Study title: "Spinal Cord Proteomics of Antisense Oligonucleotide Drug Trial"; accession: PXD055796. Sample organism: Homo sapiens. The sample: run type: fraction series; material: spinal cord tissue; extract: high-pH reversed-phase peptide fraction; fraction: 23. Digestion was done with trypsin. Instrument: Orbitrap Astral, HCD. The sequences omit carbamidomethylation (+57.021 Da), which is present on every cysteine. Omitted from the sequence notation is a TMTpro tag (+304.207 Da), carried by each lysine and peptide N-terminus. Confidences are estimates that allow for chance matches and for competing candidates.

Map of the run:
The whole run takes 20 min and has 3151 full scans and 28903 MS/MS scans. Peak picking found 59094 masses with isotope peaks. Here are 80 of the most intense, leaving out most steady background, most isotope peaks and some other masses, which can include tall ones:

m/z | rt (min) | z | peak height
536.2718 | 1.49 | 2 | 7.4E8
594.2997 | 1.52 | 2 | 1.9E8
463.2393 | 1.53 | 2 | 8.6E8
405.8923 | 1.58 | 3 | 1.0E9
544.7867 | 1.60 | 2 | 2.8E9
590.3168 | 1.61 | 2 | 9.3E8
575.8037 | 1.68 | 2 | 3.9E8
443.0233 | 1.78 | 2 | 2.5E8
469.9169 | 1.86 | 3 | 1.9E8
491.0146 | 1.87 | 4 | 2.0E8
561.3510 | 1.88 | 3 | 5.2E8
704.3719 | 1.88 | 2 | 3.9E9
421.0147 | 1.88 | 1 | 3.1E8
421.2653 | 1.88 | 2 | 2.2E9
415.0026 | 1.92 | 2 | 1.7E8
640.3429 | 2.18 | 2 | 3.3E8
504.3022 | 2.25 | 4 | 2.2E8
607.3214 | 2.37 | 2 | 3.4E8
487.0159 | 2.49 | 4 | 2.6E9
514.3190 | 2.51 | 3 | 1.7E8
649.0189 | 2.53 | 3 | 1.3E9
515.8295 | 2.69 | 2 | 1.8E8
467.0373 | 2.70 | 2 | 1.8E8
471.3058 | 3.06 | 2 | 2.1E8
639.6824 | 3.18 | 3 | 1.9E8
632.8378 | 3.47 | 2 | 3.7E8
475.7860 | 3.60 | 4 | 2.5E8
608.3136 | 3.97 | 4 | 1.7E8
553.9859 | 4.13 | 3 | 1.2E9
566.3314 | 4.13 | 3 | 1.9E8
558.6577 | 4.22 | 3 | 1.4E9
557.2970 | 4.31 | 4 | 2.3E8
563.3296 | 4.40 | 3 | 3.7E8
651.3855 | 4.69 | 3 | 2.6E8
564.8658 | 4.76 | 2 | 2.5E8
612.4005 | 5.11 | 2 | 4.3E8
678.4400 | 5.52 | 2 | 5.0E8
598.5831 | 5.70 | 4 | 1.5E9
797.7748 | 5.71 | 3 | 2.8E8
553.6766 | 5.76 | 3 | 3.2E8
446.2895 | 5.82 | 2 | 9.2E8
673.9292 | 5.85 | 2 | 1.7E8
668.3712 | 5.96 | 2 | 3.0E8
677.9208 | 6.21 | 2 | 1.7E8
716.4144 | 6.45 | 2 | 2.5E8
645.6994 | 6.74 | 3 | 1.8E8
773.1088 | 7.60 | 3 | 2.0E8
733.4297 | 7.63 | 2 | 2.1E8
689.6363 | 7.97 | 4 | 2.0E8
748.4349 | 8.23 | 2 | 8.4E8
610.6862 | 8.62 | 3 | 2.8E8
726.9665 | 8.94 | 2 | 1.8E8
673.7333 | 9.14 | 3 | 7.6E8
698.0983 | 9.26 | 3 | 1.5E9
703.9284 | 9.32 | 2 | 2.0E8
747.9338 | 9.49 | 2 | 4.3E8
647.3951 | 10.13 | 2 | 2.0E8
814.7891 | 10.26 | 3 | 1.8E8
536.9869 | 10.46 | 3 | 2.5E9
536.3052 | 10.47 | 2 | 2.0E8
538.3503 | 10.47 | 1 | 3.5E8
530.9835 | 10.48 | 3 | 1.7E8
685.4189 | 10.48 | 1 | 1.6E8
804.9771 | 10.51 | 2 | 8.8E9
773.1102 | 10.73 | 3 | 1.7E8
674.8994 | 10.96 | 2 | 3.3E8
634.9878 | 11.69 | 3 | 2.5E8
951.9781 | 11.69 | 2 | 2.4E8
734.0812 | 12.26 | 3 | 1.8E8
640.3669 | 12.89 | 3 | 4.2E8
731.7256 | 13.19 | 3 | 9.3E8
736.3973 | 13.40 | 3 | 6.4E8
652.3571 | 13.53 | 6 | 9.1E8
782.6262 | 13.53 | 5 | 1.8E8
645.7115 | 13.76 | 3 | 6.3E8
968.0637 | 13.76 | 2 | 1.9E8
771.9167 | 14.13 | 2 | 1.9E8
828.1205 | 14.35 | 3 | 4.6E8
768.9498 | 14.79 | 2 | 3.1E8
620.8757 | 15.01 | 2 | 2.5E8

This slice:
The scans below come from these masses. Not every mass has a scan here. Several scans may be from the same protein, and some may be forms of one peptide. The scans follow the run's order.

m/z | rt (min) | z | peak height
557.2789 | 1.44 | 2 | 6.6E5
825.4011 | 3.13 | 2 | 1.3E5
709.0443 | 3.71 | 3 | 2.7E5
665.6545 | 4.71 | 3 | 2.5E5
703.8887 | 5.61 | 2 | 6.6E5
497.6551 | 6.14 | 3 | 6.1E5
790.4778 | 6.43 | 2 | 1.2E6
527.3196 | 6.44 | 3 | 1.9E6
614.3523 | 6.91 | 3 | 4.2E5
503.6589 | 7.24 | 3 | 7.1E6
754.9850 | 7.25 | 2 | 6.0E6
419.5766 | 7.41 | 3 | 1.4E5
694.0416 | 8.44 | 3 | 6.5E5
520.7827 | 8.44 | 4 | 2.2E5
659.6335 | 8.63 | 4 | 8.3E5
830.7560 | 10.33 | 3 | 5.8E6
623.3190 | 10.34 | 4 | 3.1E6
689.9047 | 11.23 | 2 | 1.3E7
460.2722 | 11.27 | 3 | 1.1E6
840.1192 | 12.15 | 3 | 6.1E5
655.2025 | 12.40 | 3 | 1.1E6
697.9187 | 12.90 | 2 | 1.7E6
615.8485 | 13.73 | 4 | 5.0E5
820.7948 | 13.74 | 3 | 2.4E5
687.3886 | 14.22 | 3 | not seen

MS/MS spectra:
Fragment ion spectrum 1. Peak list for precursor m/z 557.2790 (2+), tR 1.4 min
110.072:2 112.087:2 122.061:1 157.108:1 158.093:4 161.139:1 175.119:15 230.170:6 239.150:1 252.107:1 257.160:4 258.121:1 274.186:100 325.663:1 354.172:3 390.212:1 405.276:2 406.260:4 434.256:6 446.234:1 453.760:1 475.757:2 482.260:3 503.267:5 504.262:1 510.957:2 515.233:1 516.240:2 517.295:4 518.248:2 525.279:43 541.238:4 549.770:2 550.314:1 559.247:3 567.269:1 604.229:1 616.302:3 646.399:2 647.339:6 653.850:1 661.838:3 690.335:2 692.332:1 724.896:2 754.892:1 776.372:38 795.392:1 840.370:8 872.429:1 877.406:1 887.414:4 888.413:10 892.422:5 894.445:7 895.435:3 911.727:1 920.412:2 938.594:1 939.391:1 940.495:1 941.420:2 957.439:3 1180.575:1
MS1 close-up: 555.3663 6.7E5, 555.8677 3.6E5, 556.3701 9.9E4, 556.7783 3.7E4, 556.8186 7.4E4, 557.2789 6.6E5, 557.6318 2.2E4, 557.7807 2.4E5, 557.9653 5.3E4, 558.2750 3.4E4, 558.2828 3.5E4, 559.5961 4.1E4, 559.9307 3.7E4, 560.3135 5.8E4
Assignment: EM(ox)SGDVR
Confidence in the match: 95%
Source protein: Annexin A6 (ANXA6, P08133)
Matched peaks: 112.087 immonium R-17, 157.108 y1-18, 158.093 y1-17, 175.119 y1, 257.160 y2-17, 274.186 y2, 406.260 a1, 434.256 b1, 446.234 y4, 516.240 y5-17, 517.295 b2-64, 525.279 p-64^2, 616.302 y6-64, 776.372 b5-64, 840.370 b5

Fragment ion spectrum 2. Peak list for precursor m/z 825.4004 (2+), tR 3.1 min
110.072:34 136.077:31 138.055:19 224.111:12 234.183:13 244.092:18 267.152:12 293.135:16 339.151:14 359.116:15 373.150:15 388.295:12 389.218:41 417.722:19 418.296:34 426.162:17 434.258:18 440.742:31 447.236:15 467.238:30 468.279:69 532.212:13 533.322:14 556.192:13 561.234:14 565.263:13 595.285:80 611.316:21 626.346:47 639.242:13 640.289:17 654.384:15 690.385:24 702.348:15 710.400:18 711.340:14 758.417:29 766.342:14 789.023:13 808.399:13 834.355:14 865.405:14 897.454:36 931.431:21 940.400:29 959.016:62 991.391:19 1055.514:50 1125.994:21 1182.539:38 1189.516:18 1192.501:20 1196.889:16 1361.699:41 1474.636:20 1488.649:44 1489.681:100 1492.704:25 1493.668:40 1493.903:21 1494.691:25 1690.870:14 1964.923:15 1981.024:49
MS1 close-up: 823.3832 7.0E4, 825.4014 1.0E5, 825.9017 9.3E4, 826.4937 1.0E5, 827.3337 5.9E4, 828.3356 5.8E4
Assignment: YLESEEYQER
Confidence in the match: 90%
Source protein: Small ribosomal subunit protein mS40 (MRPS18B, Q9Y676)
Matched peaks: 136.077 immonium Y, 468.279 b1, 595.285 y4, 710.400 b3, 940.400 y7, 1055.514 b6, 1182.539 y9

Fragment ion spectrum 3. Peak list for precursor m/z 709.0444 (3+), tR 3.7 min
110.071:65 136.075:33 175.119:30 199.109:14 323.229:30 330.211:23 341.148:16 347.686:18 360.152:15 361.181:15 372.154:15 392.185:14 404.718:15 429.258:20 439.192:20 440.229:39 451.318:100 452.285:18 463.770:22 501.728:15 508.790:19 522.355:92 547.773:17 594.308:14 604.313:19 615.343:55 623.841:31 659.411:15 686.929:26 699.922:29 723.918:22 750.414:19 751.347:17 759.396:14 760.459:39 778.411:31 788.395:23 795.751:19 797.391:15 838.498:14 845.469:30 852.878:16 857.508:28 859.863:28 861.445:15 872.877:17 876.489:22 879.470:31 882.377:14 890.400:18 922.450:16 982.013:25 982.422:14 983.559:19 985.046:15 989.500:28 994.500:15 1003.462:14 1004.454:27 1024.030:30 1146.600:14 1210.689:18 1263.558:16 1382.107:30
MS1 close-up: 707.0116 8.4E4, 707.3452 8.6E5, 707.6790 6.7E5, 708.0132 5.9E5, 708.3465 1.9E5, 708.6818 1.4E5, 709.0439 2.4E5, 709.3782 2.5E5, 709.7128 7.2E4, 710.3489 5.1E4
Assignment: FYYTAGSSSPTHAK
Confidence in the match: 99%
Source protein: Claudin-11 (CLDN11, O75508)
Matched peaks: 110.071 immonium H, 136.075 immonium Y, 199.109 PT internal, 330.211 y3^2, 429.258 y5^2, 451.318 y1, 452.285 b1, 463.770 y6-18^2, 522.355 y2, 615.343 b2, 623.841 y10^2, 659.411 y3, 750.414 a3, 760.459 y4, 778.411 b3, 857.508 y5, 861.445 b4-18, 879.470 b4, 989.500 b6-18

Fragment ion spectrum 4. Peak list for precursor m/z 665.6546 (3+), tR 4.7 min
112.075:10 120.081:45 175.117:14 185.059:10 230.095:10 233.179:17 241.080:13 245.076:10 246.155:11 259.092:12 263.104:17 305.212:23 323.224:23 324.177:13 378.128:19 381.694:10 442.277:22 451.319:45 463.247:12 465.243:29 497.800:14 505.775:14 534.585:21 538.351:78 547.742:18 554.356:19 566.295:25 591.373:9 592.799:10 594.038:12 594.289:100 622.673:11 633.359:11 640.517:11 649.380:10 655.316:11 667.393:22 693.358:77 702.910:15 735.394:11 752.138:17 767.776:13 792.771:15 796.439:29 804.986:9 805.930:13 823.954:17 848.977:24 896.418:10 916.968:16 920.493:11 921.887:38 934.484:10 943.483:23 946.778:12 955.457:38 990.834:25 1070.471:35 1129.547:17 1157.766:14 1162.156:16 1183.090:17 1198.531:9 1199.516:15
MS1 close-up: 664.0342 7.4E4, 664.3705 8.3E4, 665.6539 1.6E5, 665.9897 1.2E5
Assignment: CEVFDDEEESK
Confidence in the match: 99%
Source protein: Cilia- and flagella-associated protein 36 (CFAP36, Q96G28)
Matched peaks: 120.081 immonium F, 241.080 EE-18 internal, 245.076 DE internal, 259.092 EE internal, 263.104 FD internal, 305.212 intact tag, 378.128 FDD internal, 451.319 y1, 463.247 y5^2, 465.243 b1, 538.351 y2, 566.295 a2, 594.289 b2, 649.380 y3-18, 667.393 y3, 693.358 b3, 796.439 y4, 955.457 b5, 1070.471 b6, 1199.516 b7

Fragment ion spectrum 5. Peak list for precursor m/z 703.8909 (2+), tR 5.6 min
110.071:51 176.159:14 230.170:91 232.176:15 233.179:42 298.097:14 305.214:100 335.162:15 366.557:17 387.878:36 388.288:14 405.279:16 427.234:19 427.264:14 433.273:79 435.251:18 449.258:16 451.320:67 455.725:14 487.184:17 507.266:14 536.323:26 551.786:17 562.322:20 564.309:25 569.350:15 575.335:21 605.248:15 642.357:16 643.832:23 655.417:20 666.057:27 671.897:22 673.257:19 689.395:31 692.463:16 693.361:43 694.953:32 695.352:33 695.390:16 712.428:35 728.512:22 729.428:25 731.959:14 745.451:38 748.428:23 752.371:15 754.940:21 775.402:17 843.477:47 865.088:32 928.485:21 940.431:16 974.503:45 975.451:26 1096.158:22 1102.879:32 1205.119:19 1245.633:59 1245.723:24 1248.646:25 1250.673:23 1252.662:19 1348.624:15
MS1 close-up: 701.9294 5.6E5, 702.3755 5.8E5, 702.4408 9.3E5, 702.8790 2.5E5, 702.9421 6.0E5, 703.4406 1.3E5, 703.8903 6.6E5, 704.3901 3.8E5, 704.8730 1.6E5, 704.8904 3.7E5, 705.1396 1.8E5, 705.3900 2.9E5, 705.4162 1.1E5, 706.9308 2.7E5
Assignment: QMMGGFK
Confidence in the match: 98%
Source protein: Protein kinase C and casein kinase substrate in neurons protein 2 (PACSIN2, Q9UNF0)
Matched peaks: 305.214 intact tag, 405.279 a1, 433.273 b1, 451.320 y1, 536.323 a2, 564.309 b2, 655.417 y3, 695.352 b3, 695.390 p-17^2, 712.428 y4, 752.371 b4, 843.477 y5, 974.503 y6

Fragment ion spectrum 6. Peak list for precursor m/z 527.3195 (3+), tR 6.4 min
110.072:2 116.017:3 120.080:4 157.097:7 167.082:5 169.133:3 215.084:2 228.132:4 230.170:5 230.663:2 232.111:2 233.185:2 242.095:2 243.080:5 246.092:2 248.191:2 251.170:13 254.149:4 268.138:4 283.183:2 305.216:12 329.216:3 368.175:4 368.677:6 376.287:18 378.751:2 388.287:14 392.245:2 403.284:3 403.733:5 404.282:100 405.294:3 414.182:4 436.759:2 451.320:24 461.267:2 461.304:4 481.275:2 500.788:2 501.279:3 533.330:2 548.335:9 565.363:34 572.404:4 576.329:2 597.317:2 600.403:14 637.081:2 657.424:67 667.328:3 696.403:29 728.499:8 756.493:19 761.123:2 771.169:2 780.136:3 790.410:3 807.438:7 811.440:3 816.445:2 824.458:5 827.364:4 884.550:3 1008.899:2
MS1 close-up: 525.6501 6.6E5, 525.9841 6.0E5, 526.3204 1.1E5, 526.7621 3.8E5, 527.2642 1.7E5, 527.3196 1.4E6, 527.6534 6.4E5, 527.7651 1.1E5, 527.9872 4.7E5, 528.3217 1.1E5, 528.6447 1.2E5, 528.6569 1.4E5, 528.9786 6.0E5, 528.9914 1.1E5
Assignment: VPVGVQMNK
Confidence in the match: 99%
Source protein: Embigin (EMB, Q6PCB8)
Matched peaks: 157.097 VG internal, 228.132 VQ internal, 246.092 MN internal, 254.149 PVG internal, 283.183 y2^2, 305.216 intact tag, 376.287 a1, 404.282 b1, 451.320 y1, 481.275 PVGVQ internal, 548.335 y2-17, 565.363 y2, 572.404 a3, 600.403 b3, 657.424 b4, 696.403 y3, 728.499 a5, 756.493 b5, 807.438 y4-17, 824.458 y4, 884.550 b6

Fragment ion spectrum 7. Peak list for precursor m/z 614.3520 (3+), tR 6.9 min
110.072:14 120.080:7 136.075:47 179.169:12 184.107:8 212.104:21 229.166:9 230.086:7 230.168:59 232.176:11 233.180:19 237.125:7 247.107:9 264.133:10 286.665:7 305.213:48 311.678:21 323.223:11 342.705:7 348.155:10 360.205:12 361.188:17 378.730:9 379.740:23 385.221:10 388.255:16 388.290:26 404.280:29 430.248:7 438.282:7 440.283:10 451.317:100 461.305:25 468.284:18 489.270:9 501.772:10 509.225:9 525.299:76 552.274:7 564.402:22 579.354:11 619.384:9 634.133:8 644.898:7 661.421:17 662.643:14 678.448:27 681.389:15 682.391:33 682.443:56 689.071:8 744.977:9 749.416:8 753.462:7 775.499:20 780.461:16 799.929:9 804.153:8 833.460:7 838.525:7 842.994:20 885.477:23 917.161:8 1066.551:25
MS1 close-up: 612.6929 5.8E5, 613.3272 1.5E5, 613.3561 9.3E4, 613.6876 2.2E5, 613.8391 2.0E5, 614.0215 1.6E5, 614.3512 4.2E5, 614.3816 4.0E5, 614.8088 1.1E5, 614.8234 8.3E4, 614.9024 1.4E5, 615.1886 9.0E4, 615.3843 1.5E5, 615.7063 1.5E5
Assignment: YGPPPSYPNLK
Confidence in the match: 99%
Source protein: Splicing factor 3B subunit 2 (SF3B2, Q13435)
Matched peaks: 136.075 immonium Y, 305.213 intact tag, 348.155 PSY internal, 379.740 y4-17^2, 388.255 y4^2, 440.283 a1, 451.317 y1, 468.284 b1, 525.299 b2, 564.402 y2, 661.421 y3-17, 678.448 y3, 775.499 y4, 885.477 b6-18, 1066.551 b7

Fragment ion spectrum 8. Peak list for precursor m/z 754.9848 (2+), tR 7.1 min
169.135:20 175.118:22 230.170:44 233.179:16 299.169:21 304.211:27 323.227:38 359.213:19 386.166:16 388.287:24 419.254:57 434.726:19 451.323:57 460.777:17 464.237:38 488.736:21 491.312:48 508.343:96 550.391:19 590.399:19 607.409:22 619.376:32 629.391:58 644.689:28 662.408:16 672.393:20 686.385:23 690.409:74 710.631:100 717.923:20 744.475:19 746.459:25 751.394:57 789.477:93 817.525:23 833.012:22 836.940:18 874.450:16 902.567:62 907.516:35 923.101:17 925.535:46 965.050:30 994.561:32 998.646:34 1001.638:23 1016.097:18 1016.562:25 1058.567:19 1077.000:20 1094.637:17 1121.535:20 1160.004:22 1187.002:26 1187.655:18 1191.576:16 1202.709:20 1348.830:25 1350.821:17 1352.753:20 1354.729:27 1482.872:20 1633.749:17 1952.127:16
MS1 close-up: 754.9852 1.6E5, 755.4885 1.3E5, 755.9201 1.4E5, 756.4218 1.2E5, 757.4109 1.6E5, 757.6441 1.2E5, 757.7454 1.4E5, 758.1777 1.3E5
Assignment: SVQAVLVGK
Confidence in the match: 99%
Source protein: E3 ubiquitin-protein ligase MYCBP2 (MYCBP2, O75592)
Matched peaks: 451.323 y1, 491.312 b2, 508.343 y2, 607.409 y3, 619.376 b3, 672.393 b4-18, 690.409 b4, 746.459 p-17^2, 789.477 b5, 902.567 b6, 1001.638 b7

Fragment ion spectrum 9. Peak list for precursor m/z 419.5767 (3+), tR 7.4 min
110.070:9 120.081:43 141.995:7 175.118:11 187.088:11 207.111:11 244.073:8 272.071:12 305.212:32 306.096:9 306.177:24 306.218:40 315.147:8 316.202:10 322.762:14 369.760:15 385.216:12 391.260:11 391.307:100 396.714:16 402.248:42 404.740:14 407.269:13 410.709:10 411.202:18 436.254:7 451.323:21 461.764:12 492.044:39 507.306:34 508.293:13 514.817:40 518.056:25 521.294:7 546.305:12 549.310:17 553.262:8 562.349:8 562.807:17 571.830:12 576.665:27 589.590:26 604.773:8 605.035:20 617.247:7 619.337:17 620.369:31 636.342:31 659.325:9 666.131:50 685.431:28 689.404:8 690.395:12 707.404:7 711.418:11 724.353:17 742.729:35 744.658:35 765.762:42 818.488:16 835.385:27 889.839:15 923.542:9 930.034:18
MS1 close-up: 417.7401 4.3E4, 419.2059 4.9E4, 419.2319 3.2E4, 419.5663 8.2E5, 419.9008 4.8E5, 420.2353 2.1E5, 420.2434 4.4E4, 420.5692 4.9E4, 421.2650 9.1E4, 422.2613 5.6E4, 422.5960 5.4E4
Assignment: MALSFVQR selected as M+1
Confidence in the match: 98%
Source protein: COP9 signalosome complex subunit 1 (GPS1, Q13098)
Matched peaks: 120.081 immonium F, 175.118 y1, 305.212 intact tag, 385.216 y3-17, 402.248 y3, 436.254 b1, 549.310 y4, 620.369 b3, 636.342 y5, 707.404 b4

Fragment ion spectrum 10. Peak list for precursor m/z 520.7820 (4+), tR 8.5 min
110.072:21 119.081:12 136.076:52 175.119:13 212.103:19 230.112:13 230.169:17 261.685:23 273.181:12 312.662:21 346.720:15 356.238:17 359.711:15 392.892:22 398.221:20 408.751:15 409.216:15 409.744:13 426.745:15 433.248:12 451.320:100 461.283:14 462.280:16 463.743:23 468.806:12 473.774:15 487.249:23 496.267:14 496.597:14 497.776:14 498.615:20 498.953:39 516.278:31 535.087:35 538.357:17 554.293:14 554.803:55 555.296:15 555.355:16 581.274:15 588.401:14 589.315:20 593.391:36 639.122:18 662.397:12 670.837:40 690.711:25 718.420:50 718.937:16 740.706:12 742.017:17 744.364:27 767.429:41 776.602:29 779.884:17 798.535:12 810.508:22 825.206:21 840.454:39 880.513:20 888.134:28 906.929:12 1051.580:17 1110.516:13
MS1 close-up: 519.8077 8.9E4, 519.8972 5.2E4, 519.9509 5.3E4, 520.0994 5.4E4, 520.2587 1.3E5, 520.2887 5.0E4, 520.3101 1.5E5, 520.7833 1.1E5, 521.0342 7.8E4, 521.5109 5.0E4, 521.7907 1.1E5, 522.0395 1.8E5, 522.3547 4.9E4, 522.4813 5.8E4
Assignment: HLYFWGYSEAAK
Confidence in the match: 99%
Source protein: Microsomal glutathione S-transferase 2 (MGST2, Q99735)
Matched peaks: 110.072 immonium H, 136.076 immonium Y, 261.685 y2^2, 359.711 b3^2, 433.248 b4^2, 451.320 y1, 516.278 p-18^4, 554.803 b6^2, 555.355 b2, 593.391 y3, 670.837 b8-18^2, 718.420 b3, 744.364 b9^2, 779.884 b10^2, 1051.580 b5

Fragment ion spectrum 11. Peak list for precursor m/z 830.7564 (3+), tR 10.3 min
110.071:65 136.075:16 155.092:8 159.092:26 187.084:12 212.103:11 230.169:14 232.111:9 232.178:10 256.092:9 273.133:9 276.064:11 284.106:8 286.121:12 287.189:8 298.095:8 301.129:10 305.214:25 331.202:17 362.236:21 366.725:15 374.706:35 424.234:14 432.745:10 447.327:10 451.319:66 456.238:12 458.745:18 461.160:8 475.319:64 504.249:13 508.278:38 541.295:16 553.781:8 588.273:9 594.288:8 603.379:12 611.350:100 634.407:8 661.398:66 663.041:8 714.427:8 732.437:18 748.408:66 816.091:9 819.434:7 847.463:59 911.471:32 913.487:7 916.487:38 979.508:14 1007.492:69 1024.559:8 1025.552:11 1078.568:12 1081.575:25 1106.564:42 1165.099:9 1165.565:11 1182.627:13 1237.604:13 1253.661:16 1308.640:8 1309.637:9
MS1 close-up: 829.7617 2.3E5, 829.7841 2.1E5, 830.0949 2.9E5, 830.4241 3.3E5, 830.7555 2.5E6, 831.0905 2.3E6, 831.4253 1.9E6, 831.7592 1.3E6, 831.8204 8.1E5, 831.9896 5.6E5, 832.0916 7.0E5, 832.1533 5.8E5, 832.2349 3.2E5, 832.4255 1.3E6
Assignment: GLWADCVMATGLYHCK
Confidence in the match: 99%
Source protein: Claudin-11 (CLDN11, O75508)
Matched peaks: 110.071 immonium H, 136.075 immonium Y, 159.092 immonium W, 273.133 YH-28 internal, 276.064 DC internal, 298.095 HC internal, 301.129 YH internal, 305.214 intact tag, 362.236 b1, 374.706 y3^2, 447.327 a2, 451.319 y1, 456.238 y4^2, 461.160 YHC internal, 475.319 b2, 541.295 y6^2, 611.350 y2, 661.398 b3, 714.427 b4-18, 732.437 b4, 748.408 y3, 847.463 b5, 911.471 y4, 1007.492 b6, 1024.559 y5, 1078.568 a7, 1081.575 y6, 1106.564 b7, 1182.627 y7, 1237.604 b8, 1253.661 y8, 1308.640 b9, 1309.637 b9 iso1

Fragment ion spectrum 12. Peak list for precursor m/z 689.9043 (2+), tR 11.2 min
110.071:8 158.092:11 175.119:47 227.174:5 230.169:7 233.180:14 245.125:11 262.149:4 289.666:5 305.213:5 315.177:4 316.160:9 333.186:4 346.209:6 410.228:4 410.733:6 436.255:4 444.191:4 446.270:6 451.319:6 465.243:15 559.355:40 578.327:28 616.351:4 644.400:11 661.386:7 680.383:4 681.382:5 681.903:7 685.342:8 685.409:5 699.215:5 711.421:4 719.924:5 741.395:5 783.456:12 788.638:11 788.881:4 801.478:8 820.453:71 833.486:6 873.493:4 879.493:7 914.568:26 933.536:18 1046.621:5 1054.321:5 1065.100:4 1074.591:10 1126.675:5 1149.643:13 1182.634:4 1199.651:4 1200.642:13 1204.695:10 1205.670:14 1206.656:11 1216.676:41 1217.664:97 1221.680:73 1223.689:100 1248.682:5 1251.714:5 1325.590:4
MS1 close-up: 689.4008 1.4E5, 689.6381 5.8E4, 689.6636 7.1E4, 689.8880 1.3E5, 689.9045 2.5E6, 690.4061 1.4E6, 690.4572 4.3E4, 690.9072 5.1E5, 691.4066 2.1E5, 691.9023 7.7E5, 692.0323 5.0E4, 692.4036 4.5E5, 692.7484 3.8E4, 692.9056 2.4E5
Assignment: CLIEILASR
Confidence in the match: 99%
Source protein: Annexin A6 (ANXA6, P08133) (or a close relative)
Matched peaks: 158.092 y1-17, 175.119 y1, 245.125 y2-17, 262.149 y2, 305.213 intact tag, 315.177 y3-18, 316.160 y3-17, 333.186 y3, 446.270 y4, 465.243 b1, 559.355 y5, 578.327 b2, 681.382 p-17^2, 801.478 y7, 820.453 b4, 914.568 y8, 933.536 b5, 1046.621 b6, 1204.695 b8

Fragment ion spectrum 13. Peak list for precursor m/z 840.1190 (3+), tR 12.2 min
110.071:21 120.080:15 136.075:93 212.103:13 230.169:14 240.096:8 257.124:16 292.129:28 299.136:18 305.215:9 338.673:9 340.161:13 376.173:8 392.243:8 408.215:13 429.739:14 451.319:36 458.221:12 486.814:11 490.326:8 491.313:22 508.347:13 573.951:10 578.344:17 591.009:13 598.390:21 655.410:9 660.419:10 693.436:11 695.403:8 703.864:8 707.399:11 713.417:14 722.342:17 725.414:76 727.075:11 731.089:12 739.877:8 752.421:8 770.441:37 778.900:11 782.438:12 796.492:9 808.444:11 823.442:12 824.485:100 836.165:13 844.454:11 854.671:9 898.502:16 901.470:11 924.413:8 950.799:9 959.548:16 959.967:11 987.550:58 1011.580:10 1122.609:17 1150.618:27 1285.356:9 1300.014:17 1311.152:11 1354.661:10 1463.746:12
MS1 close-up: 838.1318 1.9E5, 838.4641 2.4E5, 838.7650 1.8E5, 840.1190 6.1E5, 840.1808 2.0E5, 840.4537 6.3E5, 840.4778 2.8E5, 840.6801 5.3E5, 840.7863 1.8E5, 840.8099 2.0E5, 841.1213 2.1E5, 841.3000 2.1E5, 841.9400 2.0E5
Assignment: SVSFVYYQQTLQGDFK
Confidence in the match: 99%
Source protein: Junctional adhesion molecule B (JAM2, P57087)
Matched peaks: 120.080 immonium F, 136.075 immonium Y, 257.124 QQ internal, 292.129 YQ internal, 305.215 intact tag, 392.243 b1, 451.319 y1, 491.313 b2, 578.344 b3, 598.390 y2, 695.403 y3-18, 707.399 b4-18, 713.417 y3, 725.414 b4, 752.421 y4-18, 770.441 y4, 796.492 a5, 824.485 b5, 898.502 y5, 959.548 a6, 987.550 b6, 1011.580 y6, 1150.618 b7

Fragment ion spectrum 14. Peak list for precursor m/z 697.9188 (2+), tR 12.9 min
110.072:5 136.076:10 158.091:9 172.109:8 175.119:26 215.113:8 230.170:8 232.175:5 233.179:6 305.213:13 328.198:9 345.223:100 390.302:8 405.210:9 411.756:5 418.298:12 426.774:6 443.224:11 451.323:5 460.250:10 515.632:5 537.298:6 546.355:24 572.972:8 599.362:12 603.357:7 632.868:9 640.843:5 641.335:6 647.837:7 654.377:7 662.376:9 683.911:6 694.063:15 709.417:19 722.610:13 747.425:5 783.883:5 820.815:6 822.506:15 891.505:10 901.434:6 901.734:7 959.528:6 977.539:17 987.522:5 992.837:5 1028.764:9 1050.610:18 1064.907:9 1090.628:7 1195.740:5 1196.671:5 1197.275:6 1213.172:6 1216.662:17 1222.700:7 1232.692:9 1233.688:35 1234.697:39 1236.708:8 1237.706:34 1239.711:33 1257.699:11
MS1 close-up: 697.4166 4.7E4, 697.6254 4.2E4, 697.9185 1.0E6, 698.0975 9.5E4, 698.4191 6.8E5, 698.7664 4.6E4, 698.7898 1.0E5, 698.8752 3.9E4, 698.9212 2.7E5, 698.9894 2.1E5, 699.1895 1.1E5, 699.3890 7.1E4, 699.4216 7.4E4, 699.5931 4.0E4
Assignment: LQYLIDLGR
Confidence in the match: 99%
Source protein: Large ribosomal subunit protein uL15m (MRPL15, Q9P015)
Matched peaks: 136.076 immonium Y, 158.091 y1-17, 175.119 y1, 215.113 y2-17, 305.213 intact tag, 328.198 y3-17, 345.223 y3, 390.302 a1, 405.210 QYL internal, 418.298 b1, 443.224 y4-17, 460.250 y4, 546.355 b2, 709.417 b3, 822.506 b4, 959.528 y8-18, 977.539 y8, 1050.610 b6

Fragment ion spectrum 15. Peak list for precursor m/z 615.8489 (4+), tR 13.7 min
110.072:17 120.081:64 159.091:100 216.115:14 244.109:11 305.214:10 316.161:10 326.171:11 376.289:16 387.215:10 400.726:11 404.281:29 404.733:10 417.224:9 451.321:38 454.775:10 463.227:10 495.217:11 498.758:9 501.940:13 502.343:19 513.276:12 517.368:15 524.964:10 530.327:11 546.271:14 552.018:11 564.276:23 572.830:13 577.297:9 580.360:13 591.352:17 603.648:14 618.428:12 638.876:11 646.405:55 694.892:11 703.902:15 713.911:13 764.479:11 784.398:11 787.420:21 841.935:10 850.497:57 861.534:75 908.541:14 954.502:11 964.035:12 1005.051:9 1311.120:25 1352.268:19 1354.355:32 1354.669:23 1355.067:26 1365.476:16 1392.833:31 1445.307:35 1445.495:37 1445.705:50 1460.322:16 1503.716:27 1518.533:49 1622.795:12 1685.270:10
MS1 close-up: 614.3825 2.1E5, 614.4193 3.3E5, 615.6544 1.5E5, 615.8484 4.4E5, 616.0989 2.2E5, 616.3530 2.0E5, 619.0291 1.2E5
Assignment: VLEFGWPDLHTPALEK
Confidence in the match: 99%
Source protein: Tensin-1 (TNS1, Q9HBL0)
Matched peaks: 110.072 immonium H, 120.081 immonium F, 159.091 immonium W, 305.214 intact tag, 326.171 PDL internal, 376.289 a1, 404.281 b1, 451.321 y1, 463.227 PDLH internal, 517.368 b2, 564.276 PDLHT internal, 580.360 y2, 646.405 b3, 703.902 y10-18^2, 764.479 y4, 850.497 b5, 861.534 y5

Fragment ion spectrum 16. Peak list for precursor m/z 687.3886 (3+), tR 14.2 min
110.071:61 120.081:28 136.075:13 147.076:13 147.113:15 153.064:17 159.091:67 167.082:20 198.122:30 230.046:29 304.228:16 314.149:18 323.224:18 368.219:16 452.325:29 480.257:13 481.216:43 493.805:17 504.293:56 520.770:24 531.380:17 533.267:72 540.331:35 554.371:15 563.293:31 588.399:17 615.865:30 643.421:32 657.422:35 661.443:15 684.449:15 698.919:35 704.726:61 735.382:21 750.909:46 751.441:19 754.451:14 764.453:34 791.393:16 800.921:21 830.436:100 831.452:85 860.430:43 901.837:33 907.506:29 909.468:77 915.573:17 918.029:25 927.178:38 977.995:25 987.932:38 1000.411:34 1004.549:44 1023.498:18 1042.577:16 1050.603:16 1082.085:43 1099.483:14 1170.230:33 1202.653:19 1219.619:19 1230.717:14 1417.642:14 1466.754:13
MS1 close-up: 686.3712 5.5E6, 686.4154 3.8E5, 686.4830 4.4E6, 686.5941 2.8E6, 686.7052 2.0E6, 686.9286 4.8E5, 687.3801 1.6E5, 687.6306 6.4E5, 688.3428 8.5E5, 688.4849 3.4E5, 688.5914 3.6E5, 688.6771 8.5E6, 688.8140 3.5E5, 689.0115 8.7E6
Assignment: LIGSVDDLLPSLPSSSR
Confidence in the match: 90%
Source protein: Protein-tyrosine kinase 2-beta (PTK2B, Q14289)
Matched peaks: 531.380 b2, 533.267 y5, 588.399 b3, 657.422 b4-18, 830.436 y8, 1004.549 b7, 1230.717 b9

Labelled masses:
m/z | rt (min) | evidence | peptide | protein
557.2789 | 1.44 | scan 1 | EM(ox)SGDVR | ANXA6
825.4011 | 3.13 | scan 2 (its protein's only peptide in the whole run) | YLESEEYQER | MRPS18B (rests on one peptide)
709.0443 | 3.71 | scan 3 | FYYTAGSSSPTHAK | CLDN11
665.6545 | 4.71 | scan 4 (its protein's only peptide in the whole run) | CEVFDDEEESK | CFAP36 (rests on one peptide)
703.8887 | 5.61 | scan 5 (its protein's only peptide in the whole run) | QMMGGFK | PACSIN2 (rests on one peptide)
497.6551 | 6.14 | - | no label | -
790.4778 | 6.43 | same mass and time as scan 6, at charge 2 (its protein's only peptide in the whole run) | VPVGVQMNK | EMB (rests on one peptide)
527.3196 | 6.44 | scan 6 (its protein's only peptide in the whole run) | VPVGVQMNK | EMB (rests on one peptide)
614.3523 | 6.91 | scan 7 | YGPPPSYPNLK | SF3B2
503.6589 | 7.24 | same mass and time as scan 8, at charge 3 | SVQAVLVGK | MYCBP2
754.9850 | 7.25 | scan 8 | SVQAVLVGK | MYCBP2
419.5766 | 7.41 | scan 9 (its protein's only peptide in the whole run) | MALSFVQR selected as M+1 | GPS1 (rests on one peptide)
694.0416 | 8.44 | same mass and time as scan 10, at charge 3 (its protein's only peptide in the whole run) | HLYFWGYSEAAK | MGST2 (rests on one peptide)
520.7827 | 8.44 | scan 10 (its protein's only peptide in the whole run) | HLYFWGYSEAAK | MGST2 (rests on one peptide)
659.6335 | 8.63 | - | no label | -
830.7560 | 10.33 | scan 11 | GLWADCVMATGLYHCK | CLDN11
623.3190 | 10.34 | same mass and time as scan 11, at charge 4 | GLWADCVMATGLYHCK | CLDN11
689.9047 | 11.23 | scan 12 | CLIEILASR | ANXA6 (or a close relative)
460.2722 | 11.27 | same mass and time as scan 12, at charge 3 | CLIEILASR | ANXA6 (or a close relative)
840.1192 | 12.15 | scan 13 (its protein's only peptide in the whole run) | SVSFVYYQQTLQGDFK | JAM2 (rests on one peptide)
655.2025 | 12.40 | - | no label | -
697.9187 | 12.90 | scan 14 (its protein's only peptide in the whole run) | LQYLIDLGR | MRPL15 (rests on one peptide)
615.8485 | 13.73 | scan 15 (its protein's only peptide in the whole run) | VLEFGWPDLHTPALEK | TNS1 (rests on one peptide)
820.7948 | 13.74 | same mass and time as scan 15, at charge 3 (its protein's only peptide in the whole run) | VLEFGWPDLHTPALEK | TNS1 (rests on one peptide)
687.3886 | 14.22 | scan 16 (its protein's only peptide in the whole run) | LIGSVDDLLPSLPSSSR | PTK2B (rests on one peptide)

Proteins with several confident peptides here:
- Scans 1 and 12: 2 peptides of Annexin A6 (ANXA6, P08133). These scans cover residues 114-122 and 581-587 of its 673 residues. 1 of the peptides could also come from a close relative.
- Scans 3 and 11: 2 peptides of Claudin-11 (CLDN11, O75508). These scans cover residues 51-66 and 190-203 of its 207 residues.